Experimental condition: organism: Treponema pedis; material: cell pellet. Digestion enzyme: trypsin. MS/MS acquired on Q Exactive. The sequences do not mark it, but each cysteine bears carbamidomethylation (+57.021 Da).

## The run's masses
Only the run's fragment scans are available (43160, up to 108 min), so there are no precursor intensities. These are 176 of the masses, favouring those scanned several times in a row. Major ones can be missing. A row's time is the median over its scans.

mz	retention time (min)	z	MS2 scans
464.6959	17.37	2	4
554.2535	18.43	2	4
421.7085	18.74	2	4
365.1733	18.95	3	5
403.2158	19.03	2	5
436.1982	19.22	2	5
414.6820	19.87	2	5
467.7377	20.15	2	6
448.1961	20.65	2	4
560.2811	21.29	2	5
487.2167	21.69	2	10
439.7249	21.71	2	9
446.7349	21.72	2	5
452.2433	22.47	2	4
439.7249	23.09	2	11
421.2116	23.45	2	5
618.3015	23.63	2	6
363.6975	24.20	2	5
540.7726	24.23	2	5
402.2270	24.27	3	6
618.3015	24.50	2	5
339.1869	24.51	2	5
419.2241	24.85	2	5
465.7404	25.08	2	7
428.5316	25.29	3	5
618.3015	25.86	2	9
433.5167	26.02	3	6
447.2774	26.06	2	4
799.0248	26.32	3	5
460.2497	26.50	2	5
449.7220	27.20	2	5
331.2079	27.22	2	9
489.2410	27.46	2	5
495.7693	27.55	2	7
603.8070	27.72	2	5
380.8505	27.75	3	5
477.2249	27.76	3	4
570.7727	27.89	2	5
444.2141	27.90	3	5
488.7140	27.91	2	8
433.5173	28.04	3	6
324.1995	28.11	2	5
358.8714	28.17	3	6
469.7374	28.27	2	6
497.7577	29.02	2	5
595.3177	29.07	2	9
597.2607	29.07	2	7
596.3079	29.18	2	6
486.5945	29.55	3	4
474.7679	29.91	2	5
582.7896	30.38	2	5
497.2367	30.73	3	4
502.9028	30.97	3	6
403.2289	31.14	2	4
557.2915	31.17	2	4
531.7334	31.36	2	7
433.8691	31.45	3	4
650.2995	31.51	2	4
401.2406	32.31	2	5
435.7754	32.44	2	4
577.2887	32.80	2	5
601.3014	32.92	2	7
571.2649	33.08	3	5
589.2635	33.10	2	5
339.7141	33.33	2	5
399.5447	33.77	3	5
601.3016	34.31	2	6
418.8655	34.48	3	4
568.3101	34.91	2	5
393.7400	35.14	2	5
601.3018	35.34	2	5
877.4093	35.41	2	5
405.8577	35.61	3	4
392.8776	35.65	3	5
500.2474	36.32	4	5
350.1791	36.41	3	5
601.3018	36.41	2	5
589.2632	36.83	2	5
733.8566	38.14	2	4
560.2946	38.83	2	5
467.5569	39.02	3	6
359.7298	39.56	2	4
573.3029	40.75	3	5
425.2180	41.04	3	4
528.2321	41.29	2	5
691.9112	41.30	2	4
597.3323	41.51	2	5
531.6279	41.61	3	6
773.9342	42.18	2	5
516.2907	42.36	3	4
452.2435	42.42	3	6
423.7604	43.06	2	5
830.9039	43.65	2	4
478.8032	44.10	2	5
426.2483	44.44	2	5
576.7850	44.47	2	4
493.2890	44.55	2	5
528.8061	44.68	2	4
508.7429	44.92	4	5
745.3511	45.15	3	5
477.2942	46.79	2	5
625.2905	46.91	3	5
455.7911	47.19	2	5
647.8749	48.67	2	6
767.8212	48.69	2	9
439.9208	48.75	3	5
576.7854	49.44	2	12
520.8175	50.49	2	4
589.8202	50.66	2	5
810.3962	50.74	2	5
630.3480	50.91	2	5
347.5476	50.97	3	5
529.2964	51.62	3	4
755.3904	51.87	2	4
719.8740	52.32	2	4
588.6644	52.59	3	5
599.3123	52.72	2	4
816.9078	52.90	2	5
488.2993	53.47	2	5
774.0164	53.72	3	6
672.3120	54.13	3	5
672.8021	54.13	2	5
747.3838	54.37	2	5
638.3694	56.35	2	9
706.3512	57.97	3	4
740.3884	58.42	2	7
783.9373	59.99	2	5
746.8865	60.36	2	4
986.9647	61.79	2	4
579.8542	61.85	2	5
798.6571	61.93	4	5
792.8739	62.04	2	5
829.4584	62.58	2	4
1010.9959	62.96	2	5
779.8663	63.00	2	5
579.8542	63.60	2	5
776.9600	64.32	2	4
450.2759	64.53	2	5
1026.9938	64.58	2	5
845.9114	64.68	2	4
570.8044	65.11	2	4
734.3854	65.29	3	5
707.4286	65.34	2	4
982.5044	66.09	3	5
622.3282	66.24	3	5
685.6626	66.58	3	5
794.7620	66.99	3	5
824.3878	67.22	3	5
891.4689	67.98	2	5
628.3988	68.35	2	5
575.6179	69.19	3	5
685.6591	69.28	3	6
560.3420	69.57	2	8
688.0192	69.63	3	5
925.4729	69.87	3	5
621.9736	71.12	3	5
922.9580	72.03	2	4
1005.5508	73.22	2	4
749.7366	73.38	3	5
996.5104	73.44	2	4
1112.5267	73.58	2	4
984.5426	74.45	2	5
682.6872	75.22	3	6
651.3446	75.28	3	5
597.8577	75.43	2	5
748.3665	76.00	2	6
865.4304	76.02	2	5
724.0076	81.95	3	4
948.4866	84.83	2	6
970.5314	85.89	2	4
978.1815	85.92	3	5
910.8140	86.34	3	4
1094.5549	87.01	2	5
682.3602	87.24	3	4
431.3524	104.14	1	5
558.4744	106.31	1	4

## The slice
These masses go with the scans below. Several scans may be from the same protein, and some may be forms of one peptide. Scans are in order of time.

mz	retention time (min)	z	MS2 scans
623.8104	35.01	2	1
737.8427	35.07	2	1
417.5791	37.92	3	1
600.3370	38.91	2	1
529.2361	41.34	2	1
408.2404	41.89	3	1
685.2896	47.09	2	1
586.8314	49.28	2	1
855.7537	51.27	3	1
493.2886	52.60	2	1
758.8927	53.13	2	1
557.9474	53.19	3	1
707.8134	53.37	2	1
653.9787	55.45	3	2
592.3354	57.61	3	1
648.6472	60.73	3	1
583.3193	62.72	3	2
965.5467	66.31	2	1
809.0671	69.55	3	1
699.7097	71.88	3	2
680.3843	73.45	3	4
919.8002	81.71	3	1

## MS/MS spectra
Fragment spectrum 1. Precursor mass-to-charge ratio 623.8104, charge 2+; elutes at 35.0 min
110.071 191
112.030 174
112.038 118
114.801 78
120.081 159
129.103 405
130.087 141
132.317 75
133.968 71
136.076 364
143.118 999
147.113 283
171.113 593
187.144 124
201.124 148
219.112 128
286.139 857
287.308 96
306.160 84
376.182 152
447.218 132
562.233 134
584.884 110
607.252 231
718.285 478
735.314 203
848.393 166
Proposed sequence: AVDLIQCAGGDK
How sure: near certain
Alternatives: nothing close
From: Arginine deiminase (arcA, S6A2A1, Treponema pedis)
Explained peaks: y1-H2O at 129.103, y1-NH3 at 130.087, a2 at 143.118, y1 at 147.113, b2 at 171.113, b3 at 286.139, y4 at 376.182, y5 at 447.218, y6 at 607.252, y7-NH3 at 718.285, y7 at 735.314, y8 at 848.393

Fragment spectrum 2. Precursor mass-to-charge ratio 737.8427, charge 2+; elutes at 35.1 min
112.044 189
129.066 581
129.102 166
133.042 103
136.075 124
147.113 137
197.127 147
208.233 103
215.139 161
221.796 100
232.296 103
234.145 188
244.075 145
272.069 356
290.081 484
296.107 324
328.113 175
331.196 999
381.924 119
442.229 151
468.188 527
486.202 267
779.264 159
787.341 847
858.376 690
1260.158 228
Proposed sequence: ECLTIAPDDEPSK
How sure: near certain
Alternatives: nothing close
From: Adenylate/guanylate cyclase catalytic (TPE_1197, S5ZM77, Treponema pedis)
Explained peaks: y1-H2O at 129.102, immonium C(cam) at 133.042, y1 at 147.113, internal-LT-H2O at 197.127, internal-LT at 215.139, y2 at 234.145, b2-H2O at 272.069, b2 at 290.081, internal-PDD at 328.113, y3 at 331.196, y4-H2O at 442.229, b4-H2O at 486.202, y7 at 787.341, y8 at 858.376

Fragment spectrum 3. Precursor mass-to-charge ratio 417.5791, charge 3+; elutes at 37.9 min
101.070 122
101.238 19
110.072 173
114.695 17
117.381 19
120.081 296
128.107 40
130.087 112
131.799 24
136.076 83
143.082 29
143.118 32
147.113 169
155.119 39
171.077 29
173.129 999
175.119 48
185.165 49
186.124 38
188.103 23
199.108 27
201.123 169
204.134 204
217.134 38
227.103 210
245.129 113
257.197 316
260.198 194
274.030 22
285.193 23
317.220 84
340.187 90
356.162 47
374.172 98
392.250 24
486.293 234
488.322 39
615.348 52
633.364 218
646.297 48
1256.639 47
Proposed sequence: none found

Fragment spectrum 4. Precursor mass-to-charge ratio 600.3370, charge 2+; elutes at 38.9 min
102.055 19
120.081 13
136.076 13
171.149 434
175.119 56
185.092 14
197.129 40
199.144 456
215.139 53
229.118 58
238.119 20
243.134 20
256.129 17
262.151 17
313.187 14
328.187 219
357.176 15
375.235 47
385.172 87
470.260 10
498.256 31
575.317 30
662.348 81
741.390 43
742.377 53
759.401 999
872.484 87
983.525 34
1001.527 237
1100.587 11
Proposed sequence: VVEIPSAEISR
How sure: near certain
Alternatives: nothing close
From: Arginine deiminase (arcA, S6A2A1, Treponema pedis)
Explained peaks: immonium E at 102.055, a2 at 171.149, y1 at 175.119, internal-PS at 185.092, b2 at 199.144, internal-EI-CO at 215.139, internal-VE at 229.118, internal-PSA-H2O at 238.119, internal-EI at 243.134, internal-PSA at 256.129, y2 at 262.151, b3 at 328.187, y3 at 375.235, internal-PSAE at 385.172, internal-PSAEI at 498.256, y5 at 575.317, y6 at 662.348, y7-H2O at 741.390, y7-NH3 at 742.377, y7 at 759.401, y8 at 872.484, y9-H2O at 983.525, y9 at 1001.527, y10 at 1100.587

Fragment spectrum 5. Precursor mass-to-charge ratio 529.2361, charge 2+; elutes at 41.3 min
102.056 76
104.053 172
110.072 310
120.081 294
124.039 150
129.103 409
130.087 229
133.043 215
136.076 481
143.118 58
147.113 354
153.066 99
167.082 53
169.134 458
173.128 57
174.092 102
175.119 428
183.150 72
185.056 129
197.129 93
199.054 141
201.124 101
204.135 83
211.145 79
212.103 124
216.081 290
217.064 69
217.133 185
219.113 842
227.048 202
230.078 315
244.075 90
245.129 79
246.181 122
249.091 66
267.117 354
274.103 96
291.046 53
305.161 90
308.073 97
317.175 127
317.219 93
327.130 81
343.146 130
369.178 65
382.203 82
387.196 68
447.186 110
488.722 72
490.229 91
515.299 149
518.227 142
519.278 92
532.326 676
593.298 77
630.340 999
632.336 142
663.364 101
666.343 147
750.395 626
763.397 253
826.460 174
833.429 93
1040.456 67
Proposed sequence: CM[+15.9949]SMPLFR
How sure: near certain
Alternatives: nothing close
From: Arginine deiminase (arcA, S6A2A1, Treponema pedis)
Explained peaks: immonium M at 104.053, immonium F at 120.081, a1 at 133.043, y1 at 175.119, b2-CH4SO at 244.075, y2-NH3 at 305.161, b2 at 308.073, y4-NH3 at 515.299, y4 at 532.326, y5 at 663.364, y6 at 750.395, y7-CH4SO at 833.429

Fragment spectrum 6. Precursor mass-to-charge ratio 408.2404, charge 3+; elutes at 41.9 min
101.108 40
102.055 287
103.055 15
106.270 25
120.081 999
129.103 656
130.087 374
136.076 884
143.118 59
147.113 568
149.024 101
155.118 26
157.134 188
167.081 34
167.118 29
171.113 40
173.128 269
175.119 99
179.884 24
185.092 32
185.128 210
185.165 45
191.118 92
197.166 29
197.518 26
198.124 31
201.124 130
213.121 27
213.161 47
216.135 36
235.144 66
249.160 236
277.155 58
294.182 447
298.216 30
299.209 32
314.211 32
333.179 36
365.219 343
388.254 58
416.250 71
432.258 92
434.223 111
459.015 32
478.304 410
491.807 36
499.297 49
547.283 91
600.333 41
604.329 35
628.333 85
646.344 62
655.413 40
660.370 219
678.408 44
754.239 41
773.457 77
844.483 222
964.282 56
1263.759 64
Proposed sequence: KSSIETVLAFK
How sure: near certain
Alternatives: nothing close
From: Arginine deiminase (arcA, S6A2A1, Treponema pedis)
Explained peaks: a1 at 101.108, immonium E at 102.055, immonium F at 120.081, y1-H2O at 129.103, y1-NH3 at 130.087, y1 at 147.113, internal-LA-CO at 157.134, internal-SI-CO at 173.128, internal-LA at 185.128, internal-VL-CO at 185.165, b2-H2O at 198.124, internal-SI at 201.124, internal-VL at 213.161, b2 at 216.135, y2-NH3 at 277.155, y2 at 294.182, internal-TVL at 314.211, y3 at 365.219, a4 at 388.254, b4 at 416.250, y4 at 478.304, b6-H2O at 628.333, b6 at 646.344
Likely also present: VYLAILDKER (3+), giving y1 at 175.119, y3 at 432.258, y4 at 547.283, y5 at 660.370, y6 at 773.457

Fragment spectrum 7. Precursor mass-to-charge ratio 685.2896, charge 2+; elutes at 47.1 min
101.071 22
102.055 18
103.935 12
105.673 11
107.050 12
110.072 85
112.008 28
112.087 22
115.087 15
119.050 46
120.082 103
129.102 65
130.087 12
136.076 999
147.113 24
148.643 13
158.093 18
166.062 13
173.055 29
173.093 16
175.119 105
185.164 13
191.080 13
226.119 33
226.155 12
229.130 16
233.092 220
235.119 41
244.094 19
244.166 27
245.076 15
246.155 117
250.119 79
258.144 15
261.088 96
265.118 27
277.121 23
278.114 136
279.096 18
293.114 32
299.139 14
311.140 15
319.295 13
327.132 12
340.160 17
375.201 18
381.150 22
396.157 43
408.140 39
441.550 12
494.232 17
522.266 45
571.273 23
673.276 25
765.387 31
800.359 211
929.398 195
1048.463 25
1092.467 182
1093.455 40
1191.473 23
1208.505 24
Proposed sequence: YNYEDYFEAR
How sure: near certain
Alternatives: nothing close
From: Adenylate/guanylate cyclase catalytic (TPE_1197, S5ZM77, Treponema pedis)
Explained peaks: immonium E at 102.055, immonium R-NH3 at 112.087, immonium F at 120.082, immonium Y at 136.076, y1-NH3 at 158.093, y1 at 175.119, y2-NH3 at 229.130, internal-ED at 245.076, y2 at 246.155, a2 at 250.119, b2-NH3 at 261.088, internal-YE-CO at 265.118, internal-FE at 277.121, b2 at 278.114, internal-DY at 279.096, internal-YE at 293.114, internal-YF at 311.140, y3 at 375.201, internal-YED at 408.140, y4 at 522.266, y6 at 800.359, y7 at 929.398, y8 at 1092.467

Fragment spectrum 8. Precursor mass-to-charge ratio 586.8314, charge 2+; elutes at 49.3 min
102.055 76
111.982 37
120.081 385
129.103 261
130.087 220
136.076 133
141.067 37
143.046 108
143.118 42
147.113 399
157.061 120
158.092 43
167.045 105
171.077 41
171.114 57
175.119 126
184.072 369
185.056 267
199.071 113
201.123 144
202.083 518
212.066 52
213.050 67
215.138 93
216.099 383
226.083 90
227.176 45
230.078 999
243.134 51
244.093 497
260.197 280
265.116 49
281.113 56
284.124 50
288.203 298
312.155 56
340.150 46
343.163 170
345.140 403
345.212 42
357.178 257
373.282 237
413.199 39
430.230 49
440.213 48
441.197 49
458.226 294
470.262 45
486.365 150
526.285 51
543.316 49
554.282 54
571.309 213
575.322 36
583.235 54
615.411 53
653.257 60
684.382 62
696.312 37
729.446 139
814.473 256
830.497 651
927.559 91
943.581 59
Proposed sequence: NDITNELLLK
How sure: near certain
Alternatives: nothing close
From: Arginine deiminase (arcA, S6A2A1, Treponema pedis)
Explained peaks: immonium E at 102.055, y1-H2O at 129.103, y1-NH3 at 130.087, y1 at 147.113, a2 at 202.083, b2-H2O at 212.066, b2-NH3 at 213.050, b2 at 230.078, y2 at 260.197, b3 at 343.163, internal-TNE at 345.140, internal-NEL at 357.178, y3 at 373.282, internal-ITNE at 458.226, internal-NELL at 470.262, y4 at 486.365, y5 at 615.411, y6 at 729.446, y7 at 830.497, y8 at 943.581

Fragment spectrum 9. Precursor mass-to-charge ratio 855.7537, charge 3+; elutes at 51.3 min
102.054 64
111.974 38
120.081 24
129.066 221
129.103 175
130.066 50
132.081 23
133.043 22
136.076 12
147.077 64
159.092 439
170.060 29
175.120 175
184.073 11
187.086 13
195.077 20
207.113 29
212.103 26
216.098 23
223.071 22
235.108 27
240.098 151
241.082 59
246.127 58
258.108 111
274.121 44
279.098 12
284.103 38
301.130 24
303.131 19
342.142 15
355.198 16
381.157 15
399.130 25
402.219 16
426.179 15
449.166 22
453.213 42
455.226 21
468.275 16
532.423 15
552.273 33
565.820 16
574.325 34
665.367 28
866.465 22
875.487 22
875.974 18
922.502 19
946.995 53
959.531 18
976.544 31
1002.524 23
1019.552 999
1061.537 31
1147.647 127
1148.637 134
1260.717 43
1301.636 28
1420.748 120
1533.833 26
Proposed sequence: EQWNDGSNTLCIKPGTVIVYDR
How sure: near certain
Alternatives: nothing close
From: Arginine deiminase (arcA, S6A2A1, Treponema pedis)
Explained peaks: a1 at 102.054, immonium C(cam) at 133.043, immonium Y at 136.076, immonium W at 159.092, y1 at 175.120, internal-NT at 216.098, b2-H2O at 240.098, b2-NH3 at 241.082, internal-LC-CO at 246.127, b2 at 258.108, internal-LC at 274.121, internal-YD at 279.098, internal-WN at 301.130, internal-SNT at 303.131, internal-PGTV at 355.198, internal-CIK at 402.219, b3-H2O at 426.179, y3 at 453.213, y4 at 552.273, y10-NH3 2+ at 565.820, y10 2+ at 574.325, y5 at 665.367, y15-NH3 2+ at 866.465, y8 at 922.502, y17 2+ at 946.995, y9-NH3 at 1002.524, y9 at 1019.552, y19 2+ at 1061.537, y10 at 1147.647, y11 at 1260.717, y12 at 1420.748, y13 at 1533.833

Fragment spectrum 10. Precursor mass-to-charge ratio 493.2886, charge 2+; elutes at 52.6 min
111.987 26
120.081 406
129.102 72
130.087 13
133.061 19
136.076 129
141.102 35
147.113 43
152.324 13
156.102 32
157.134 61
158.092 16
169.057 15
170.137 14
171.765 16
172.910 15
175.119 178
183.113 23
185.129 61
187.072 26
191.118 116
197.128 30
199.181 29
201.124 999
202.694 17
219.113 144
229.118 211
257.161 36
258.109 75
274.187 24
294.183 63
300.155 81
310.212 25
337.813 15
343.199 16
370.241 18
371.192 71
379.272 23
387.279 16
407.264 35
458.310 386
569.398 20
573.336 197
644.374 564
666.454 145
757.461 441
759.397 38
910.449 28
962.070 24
Proposed sequence: DIIADALVR
How sure: near certain
Alternatives: nothing close
From: Adenylate/guanylate cyclase catalytic (TPE_1197, S5ZM77, Treponema pedis)
Explained peaks: internal-IA-CO at 157.134, y1-NH3 at 158.092, y1 at 175.119, internal-IA at 185.129, internal-AD at 187.072, a2 at 201.124, b2 at 229.118, y2-NH3 at 257.161, internal-ADA at 258.109, y2 at 274.187, internal-IAD at 300.155, y3-NH3 at 370.241, internal-IADA at 371.192, y4 at 458.310, y5 at 573.336, y6 at 644.374, y7 at 757.461

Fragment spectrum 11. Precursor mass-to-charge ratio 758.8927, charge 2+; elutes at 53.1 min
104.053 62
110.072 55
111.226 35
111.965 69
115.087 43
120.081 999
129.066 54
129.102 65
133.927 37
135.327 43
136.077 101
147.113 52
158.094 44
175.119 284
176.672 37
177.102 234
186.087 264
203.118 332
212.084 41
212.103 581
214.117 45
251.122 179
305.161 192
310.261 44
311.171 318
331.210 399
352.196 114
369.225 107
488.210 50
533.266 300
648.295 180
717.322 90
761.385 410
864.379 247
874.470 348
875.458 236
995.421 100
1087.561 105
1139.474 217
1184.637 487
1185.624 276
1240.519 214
Proposed sequence: GAGFPNVIIDSDGVR
How sure: near certain
Alternatives: nothing close
From: Adenylate/guanylate cyclase catalytic (TPE_1197, S5ZM77, Treponema pedis)
Explained peaks: immonium F at 120.081, b2 at 129.066, a3 at 158.094, y1 at 175.119, b3 at 186.087, internal-PN at 212.103, internal-NV at 214.117, internal-PNV at 311.171, y3 at 331.210, y5 at 533.266, y6 at 648.295, y7 at 761.385, y8 at 874.470, y10 at 1087.561, y11 at 1184.637

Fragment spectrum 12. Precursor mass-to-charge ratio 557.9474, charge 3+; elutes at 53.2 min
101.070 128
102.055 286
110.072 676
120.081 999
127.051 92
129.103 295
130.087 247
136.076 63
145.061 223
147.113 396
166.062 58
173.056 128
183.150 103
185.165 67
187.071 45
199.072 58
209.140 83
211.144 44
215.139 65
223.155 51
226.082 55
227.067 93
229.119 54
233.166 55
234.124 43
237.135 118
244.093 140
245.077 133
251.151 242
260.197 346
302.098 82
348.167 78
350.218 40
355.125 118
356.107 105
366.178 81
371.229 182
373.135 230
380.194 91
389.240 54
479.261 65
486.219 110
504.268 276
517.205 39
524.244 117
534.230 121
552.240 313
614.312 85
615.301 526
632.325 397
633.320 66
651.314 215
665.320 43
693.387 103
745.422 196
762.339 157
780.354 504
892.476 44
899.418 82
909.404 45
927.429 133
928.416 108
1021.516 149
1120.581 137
Proposed sequence: DGELHVEFIQDELK
How sure: near certain
Alternatives: nothing close
From: Arginine deiminase (arcA, S6A2A1, Treponema pedis)
Explained peaks: immonium Q at 101.070, immonium E at 102.055, immonium H at 110.072, immonium F at 120.081, y1-H2O at 129.103, y1-NH3 at 130.087, a2 at 145.061, y1 at 147.113, b2 at 173.056, internal-GE at 187.071, internal-HV-CO at 209.140, internal-LH-CO at 223.155, internal-DE-H2O at 227.067, internal-VE at 229.119, internal-HV at 237.135, internal-QD at 244.093, internal-DE at 245.077, internal-LH at 251.151, y2 at 260.197, b3 at 302.098, internal-HVE-H2O at 348.167, internal-LHV at 350.218, internal-QDE-H2O at 355.125, internal-HVE at 366.178, y3-H2O at 371.229, internal-QDE at 373.135, internal-ELH at 380.194, y3 at 389.240, internal-ELHV at 479.261, internal-IQDE at 486.219, y4 at 504.268, a5 at 524.244, b5-H2O at 534.230, b5 at 552.240, y5-H2O at 614.312, y5-NH3 at 615.301, y5 at 632.325, b6 at 651.314, b7-H2O at 762.339, b7 at 780.354, y7 at 892.476, b8-H2O at 909.404, b8 at 927.429, y8 at 1021.516, y9 at 1120.581

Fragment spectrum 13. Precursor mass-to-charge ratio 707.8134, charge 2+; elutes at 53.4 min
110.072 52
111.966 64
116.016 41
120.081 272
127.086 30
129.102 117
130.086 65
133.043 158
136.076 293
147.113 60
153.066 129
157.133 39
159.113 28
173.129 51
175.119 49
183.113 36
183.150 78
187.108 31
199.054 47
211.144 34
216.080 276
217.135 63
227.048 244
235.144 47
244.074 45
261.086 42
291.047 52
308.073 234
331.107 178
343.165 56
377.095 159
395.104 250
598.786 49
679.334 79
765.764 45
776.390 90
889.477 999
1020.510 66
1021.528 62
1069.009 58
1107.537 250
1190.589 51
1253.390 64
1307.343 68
Against scan 5, this peptide measures about 357.15 Da heavier. Recurring here: scan 5's b2. Moved by the same mass: scan 5's y4 to 889.477 (y7 here), y5 to 1020.510 (y8 here), y6 to 1107.537 (y9 here).
Proposed sequence: CM[+15.9949]SMPLFREDL
How sure: very likely
Alternatives: nothing close
From: Arginine deiminase (arcA, S6A2A1, Treponema pedis)
Explained peaks: immonium F at 120.081, a1 at 133.043, internal-PL-CO at 183.150, internal-PL at 211.144, b2-CH4SO at 244.074, b2 at 308.073, b3-CH4SO at 331.107, b3-H2O at 377.095, b3 at 395.104, y5 at 679.334, y7 at 889.477, y8 at 1020.510, y9 at 1107.537, y10-CH4SO at 1190.589

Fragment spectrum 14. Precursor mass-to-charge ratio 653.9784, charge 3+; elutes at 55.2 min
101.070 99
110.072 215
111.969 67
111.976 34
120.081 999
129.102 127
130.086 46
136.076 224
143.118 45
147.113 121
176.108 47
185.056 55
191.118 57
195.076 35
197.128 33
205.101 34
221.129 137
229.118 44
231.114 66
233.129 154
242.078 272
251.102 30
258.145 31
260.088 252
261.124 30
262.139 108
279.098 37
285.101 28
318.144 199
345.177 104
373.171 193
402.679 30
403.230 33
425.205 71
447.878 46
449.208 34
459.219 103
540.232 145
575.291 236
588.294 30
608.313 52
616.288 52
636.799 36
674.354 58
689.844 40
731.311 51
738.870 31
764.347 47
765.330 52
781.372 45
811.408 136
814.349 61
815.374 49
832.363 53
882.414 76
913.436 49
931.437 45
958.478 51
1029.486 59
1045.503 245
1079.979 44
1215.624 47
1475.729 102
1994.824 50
Proposed sequence: AFM[+15.9949]HLDTVFTQIDYDK
How sure: near certain
Alternatives: nothing close
From: Arginine deiminase (arcA, S6A2A1, Treponema pedis)
Explained peaks: immonium Q at 101.070, immonium H at 110.072, immonium F at 120.081, y1-H2O at 129.102, y1-NH3 at 130.086, immonium Y at 136.076, y1 at 147.113, a2 at 191.118, internal-LD at 229.118, internal-DY-CO at 251.102, y2 at 262.139, internal-DY at 279.098, internal-M[+15.9949]H at 285.101, y3 at 425.205, y4 at 540.232, a5 at 588.294, b5 at 616.288, b6 at 731.311, y6-NH3 at 764.347, y6 at 781.372, b7-H2O at 814.349, b7 at 832.363, y7 at 882.414, b8-H2O at 913.436, b8 at 931.437, y8 at 1029.486
Likely also present: DSGLIPYGISFHVGSQQR (3+), giving b3 at 260.088, b4 at 373.171, y5 at 575.291, y6 at 674.354, y8 at 958.478, y11 at 1215.624, y13 at 1475.729

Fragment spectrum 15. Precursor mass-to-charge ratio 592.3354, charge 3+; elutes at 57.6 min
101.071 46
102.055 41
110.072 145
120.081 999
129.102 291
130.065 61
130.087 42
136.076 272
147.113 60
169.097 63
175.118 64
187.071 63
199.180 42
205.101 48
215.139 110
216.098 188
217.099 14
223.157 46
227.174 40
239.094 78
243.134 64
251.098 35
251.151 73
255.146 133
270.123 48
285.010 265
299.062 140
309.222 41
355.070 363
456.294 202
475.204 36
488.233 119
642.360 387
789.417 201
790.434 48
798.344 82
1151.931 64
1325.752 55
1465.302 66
Proposed sequence: SQLKPAITFFGEALPR
How sure: very likely
Alternatives: nothing close
From: protein acetyllysine N-acetyltransferase (TPE_2765, S5ZRB7, Treponema pedis)
Explained peaks: immonium Q at 101.071, immonium E at 102.055, immonium F at 120.081, internal-PA at 169.097, y1 at 175.118, internal-GE at 187.071, internal-IT at 215.139, b2 at 216.098, y2-NH3 at 255.146, y4 at 456.294, y6 at 642.360, y7 at 789.417

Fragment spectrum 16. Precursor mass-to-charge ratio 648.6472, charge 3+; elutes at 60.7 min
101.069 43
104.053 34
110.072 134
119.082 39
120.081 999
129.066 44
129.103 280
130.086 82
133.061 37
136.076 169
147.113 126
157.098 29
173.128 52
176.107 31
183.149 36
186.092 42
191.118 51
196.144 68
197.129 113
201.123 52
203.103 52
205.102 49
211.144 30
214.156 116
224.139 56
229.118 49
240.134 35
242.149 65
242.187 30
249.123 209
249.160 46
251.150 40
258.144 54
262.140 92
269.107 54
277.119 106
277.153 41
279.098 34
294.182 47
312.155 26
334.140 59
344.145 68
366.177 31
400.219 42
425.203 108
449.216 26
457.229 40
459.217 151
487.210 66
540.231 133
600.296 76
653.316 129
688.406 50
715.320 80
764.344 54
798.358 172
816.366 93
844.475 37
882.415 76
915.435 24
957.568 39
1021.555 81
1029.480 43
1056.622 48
Against scan 14, the neutral mass is about 15.99 Da lighter. Shared peaks include scan 14's y1, y2, y3, y4, y7 and y8. Shifted by that mass: scan 14's b5 to 600.296, b6 to 715.320, b7 to 816.366, b8 to 915.435.
Proposed sequence: AFMHLDTVFTQIDYDK
How sure: near certain
Alternatives: nothing close
From: Arginine deiminase (arcA, S6A2A1, Treponema pedis)
Explained peaks: immonium Q at 101.069, immonium M at 104.053, immonium H at 110.072, immonium F at 120.081, y1-H2O at 129.103, y1-NH3 at 130.086, immonium Y at 136.076, y1 at 147.113, internal-TV-CO at 173.128, a2 at 191.118, internal-TV at 201.123, internal-QI-CO at 214.156, internal-LD at 229.118, internal-QI at 242.149, internal-FT at 249.123, internal-HL at 251.150, y2 at 262.140, internal-MH at 269.107, internal-DY at 279.098, internal-HLD at 366.177, y3 at 425.203, b8-H2O 2+ at 449.216, a4 at 459.217, b4 at 487.210, y4 at 540.231, b5 at 600.296, y5 at 653.316, b6 at 715.320, y6-NH3 at 764.344, b7-H2O at 798.358, b7 at 816.366, y7 at 882.415, b8 at 915.435, y8 at 1029.480

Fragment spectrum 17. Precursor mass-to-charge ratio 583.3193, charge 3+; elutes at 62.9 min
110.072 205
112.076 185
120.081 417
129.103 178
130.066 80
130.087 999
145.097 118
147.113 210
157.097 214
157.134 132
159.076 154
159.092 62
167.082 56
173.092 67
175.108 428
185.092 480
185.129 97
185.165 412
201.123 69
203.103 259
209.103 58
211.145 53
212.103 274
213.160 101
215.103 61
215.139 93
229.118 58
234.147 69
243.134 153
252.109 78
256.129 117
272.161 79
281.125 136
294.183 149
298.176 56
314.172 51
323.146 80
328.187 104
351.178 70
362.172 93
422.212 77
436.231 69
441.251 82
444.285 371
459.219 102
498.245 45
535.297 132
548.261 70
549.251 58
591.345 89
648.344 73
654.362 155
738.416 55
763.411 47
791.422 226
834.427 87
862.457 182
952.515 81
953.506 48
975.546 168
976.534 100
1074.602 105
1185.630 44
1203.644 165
Proposed sequence: TTASAIEVLAHNVFFK
How sure: near certain
Alternatives: nothing close
From: Arginine deiminase (arcA, S6A2A1, Treponema pedis)
Explained peaks: immonium H at 110.072, immonium F at 120.081, y1-H2O at 129.103, y1-NH3 at 130.087, internal-TA-CO at 145.097, y1 at 147.113, internal-AI-CO at 157.134, internal-AS at 159.076, internal-TA at 173.092, a2 at 175.108, b2-H2O at 185.092, internal-AI at 185.129, internal-VL-CO at 185.165, internal-EV-CO at 201.123, b2 at 203.103, internal-AH at 209.103, internal-VL at 213.160, internal-IE-CO at 215.139, internal-EV at 229.118, internal-IE at 243.134, internal-HN at 252.109, b3-H2O at 256.129, internal-SAI at 272.161, y2 at 294.183, internal-AIE at 314.172, internal-AHN at 323.146, internal-HNV at 351.178, internal-LAHN at 436.231, y3 at 441.251, internal-HNVF at 498.245, y5 at 654.362, y6 at 791.422, y7 at 862.457, y8 at 975.546, y9 at 1074.602, y10 at 1203.644

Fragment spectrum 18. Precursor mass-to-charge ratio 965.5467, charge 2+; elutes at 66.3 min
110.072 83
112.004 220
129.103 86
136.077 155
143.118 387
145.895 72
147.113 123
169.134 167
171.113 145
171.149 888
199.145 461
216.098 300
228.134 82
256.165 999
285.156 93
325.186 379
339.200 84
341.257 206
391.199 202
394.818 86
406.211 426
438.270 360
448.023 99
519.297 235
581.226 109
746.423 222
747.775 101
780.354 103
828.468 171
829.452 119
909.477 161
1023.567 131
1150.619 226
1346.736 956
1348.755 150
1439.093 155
Proposed sequence: VVGINTPVQLYNIICVK
How sure: near certain
Alternatives: nothing close
From: Adenylate/guanylate cyclase catalytic (TPE_1197, S5ZM77, Treponema pedis)
Explained peaks: y1-H2O at 129.103, immonium Y at 136.077, internal-GI-CO at 143.118, y1 at 147.113, internal-GI at 171.113, a2 at 171.149, b2 at 199.145, internal-NT at 216.098, internal-IN at 228.134, b3 at 256.165, internal-GIN at 285.156, internal-PVQ at 325.186, internal-LYN at 391.199, y3 at 406.211, internal-PVQL at 438.270, y4 at 519.297, y6 at 746.423, y14-NH3 2+ at 829.452, y7 at 909.477, y9 at 1150.619, y11 at 1346.736

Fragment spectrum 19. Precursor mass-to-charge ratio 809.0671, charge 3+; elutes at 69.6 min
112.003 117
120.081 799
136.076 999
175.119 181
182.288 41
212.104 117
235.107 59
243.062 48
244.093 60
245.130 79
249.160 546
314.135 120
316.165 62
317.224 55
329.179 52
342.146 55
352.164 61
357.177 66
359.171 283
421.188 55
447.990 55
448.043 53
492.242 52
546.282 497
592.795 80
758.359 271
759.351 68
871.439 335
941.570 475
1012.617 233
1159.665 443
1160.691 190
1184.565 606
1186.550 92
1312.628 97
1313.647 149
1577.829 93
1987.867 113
Proposed sequence: YIGDAIVSFFGAPTDLPDHAYR
How sure: very likely
Alternatives: nothing close
From: Adenylate/guanylate cyclase catalytic (TPE_1197, S5ZM77, Treponema pedis)
Explained peaks: immonium F at 120.081, immonium Y at 136.076, y1 at 175.119, internal-SF at 235.107, internal-GDA at 244.093, a2 at 249.160, internal-PTD at 314.135, b3-H2O at 316.165, internal-FFG at 352.164, internal-IGDA at 357.177, y4 at 546.282, y10 2+ at 592.795, y6 at 758.359, y7 at 871.439, y10 at 1184.565, y12 at 1312.628

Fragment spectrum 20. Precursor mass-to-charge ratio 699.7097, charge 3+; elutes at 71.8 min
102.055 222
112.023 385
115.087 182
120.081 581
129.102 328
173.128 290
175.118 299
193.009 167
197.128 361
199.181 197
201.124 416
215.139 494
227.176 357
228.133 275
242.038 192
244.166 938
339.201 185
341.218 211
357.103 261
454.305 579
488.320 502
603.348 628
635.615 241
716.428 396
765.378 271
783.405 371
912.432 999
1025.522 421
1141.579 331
Proposed sequence: EVSRPVDEILNEIDILSR
How sure: very likely
Alternatives: nothing close
From: tRNA-2-methylthio-N(6)-dimethylallyladenosine synthase (miaB, S6A914, Treponema pedis)
Explained peaks: a1 at 102.055, y1 at 175.118, internal-PV at 197.128, internal-IL-CO at 199.181, a2 at 201.124, internal-IL at 227.176, internal-LN at 228.133, internal-ILN at 341.218, y4 at 488.320, y5 at 603.348, y6 at 716.428, b7-H2O at 765.378, b7 at 783.405, b8 at 912.432, b9 at 1025.522

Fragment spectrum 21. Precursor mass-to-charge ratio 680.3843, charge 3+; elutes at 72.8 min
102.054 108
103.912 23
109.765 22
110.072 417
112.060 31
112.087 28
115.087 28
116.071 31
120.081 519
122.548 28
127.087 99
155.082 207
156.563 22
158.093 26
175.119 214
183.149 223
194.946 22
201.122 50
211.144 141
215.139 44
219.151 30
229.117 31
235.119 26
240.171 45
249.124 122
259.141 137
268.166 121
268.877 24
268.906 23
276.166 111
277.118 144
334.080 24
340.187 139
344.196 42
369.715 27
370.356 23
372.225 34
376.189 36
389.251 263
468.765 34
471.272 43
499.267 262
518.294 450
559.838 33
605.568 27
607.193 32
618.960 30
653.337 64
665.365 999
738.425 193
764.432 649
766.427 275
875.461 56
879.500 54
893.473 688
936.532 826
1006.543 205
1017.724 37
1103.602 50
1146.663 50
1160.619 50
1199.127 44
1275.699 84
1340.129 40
Proposed sequence: FTIHPGILGPLEVFEITR
How sure: near certain
Alternatives: nothing close
From: Arginine deiminase (arcA, S6A2A1, Treponema pedis)
Explained peaks: immonium E at 102.054, immonium H at 110.072, immonium R-NH3 at 112.087, immonium F at 120.081, internal-PG-CO at 127.087, internal-PG at 155.082, y1-NH3 at 158.093, y1 at 175.119, internal-PL-CO at 183.149, internal-EV-CO at 201.122, internal-PL at 211.144, internal-TI at 215.139, internal-EV at 229.117, internal-HP at 235.119, b2 at 249.124, y2-NH3 at 259.141, internal-PGI at 268.166, y2 at 276.166, internal-FE at 277.118, internal-PLE at 340.187, b3-H2O at 344.196, y3-NH3 at 372.225, internal-EVF at 376.189, y3 at 389.251, b9 2+ at 468.765, a4 at 471.272, b4 at 499.267, y4 at 518.294, b6 at 653.337, y5 at 665.365, a7 at 738.425, y6 at 764.432, b7 at 766.427, y7-H2O at 875.461, b8 at 879.500, y7 at 893.473, b9 at 936.532, y8 at 1006.543, y9 at 1103.602, b11 at 1146.663, y10 at 1160.619, b12 at 1275.699

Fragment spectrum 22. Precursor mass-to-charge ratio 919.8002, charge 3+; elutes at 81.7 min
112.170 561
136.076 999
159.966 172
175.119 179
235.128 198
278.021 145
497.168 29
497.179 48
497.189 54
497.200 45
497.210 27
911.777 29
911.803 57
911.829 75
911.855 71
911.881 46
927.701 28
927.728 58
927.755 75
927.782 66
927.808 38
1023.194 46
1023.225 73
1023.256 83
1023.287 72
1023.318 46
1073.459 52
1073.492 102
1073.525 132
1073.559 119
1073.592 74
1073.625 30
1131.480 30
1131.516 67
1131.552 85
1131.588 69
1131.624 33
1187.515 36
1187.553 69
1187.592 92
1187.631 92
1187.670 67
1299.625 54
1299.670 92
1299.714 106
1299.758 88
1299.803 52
Proposed sequence: no peptide assigned

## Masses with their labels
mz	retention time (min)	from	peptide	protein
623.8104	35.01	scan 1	AVDLIQCAGGDK	arcA
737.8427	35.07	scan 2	ECLTIAPDDEPSK	Adenylate/guanylate cyclase catalytic (S5ZM77)
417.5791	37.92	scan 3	unknown	-
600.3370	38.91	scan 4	VVEIPSAEISR	arcA
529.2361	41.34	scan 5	CM[+15.9949]SMPLFR	arcA
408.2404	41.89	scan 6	KSSIETVLAFK	arcA
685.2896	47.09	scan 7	YNYEDYFEAR	Adenylate/guanylate cyclase catalytic (S5ZM77)
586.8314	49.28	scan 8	NDITNELLLK	arcA
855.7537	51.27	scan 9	EQWNDGSNTLCIKPGTVIVYDR	arcA
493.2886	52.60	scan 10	DIIADALVR	Adenylate/guanylate cyclase catalytic (S5ZM77)
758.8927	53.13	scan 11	GAGFPNVIIDSDGVR	Adenylate/guanylate cyclase catalytic (S5ZM77)
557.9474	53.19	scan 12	DGELHVEFIQDELK	arcA
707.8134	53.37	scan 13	CM[+15.9949]SMPLFREDL	arcA
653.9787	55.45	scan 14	AFM[+15.9949]HLDTVFTQIDYDK	arcA
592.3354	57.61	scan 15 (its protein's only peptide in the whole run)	SQLKPAITFFGEALPR	protein acetyllysine N-acetyltransferase (S5ZRB7) (rests on one peptide)
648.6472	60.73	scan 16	AFMHLDTVFTQIDYDK	arcA
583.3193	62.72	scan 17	TTASAIEVLAHNVFFK	arcA
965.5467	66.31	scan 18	VVGINTPVQLYNIICVK	Adenylate/guanylate cyclase catalytic (S5ZM77)
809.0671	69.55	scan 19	YIGDAIVSFFGAPTDLPDHAYR	Adenylate/guanylate cyclase catalytic (S5ZM77)
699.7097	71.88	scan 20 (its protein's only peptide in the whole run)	EVSRPVDEILNEIDILSR	miaB (rests on one peptide)
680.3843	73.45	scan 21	FTIHPGILGPLEVFEITR	arcA
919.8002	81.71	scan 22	unknown	-

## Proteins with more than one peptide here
- Scans 1, 4, 5, 6, 8, 9, 12, 13, 14, 16, 17 and 21: 11 peptides of Arginine deiminase (arcA, S6A2A1, Treponema pedis). These scans cover residues 235-250, 252-262, 268-301, 305-318, 329-340, 346-377, 382-392 and 399-409 of its 409 residues.
- Scans 2, 7, 10, 11, 18 and 19: 6 peptides of Adenylate/guanylate cyclase catalytic (TPE_1197, S5ZM77, Treponema pedis). These scans cover residues 83-91, 267-281, 432-441, 721-742, 843-859 and 894-906 of its 934 residues.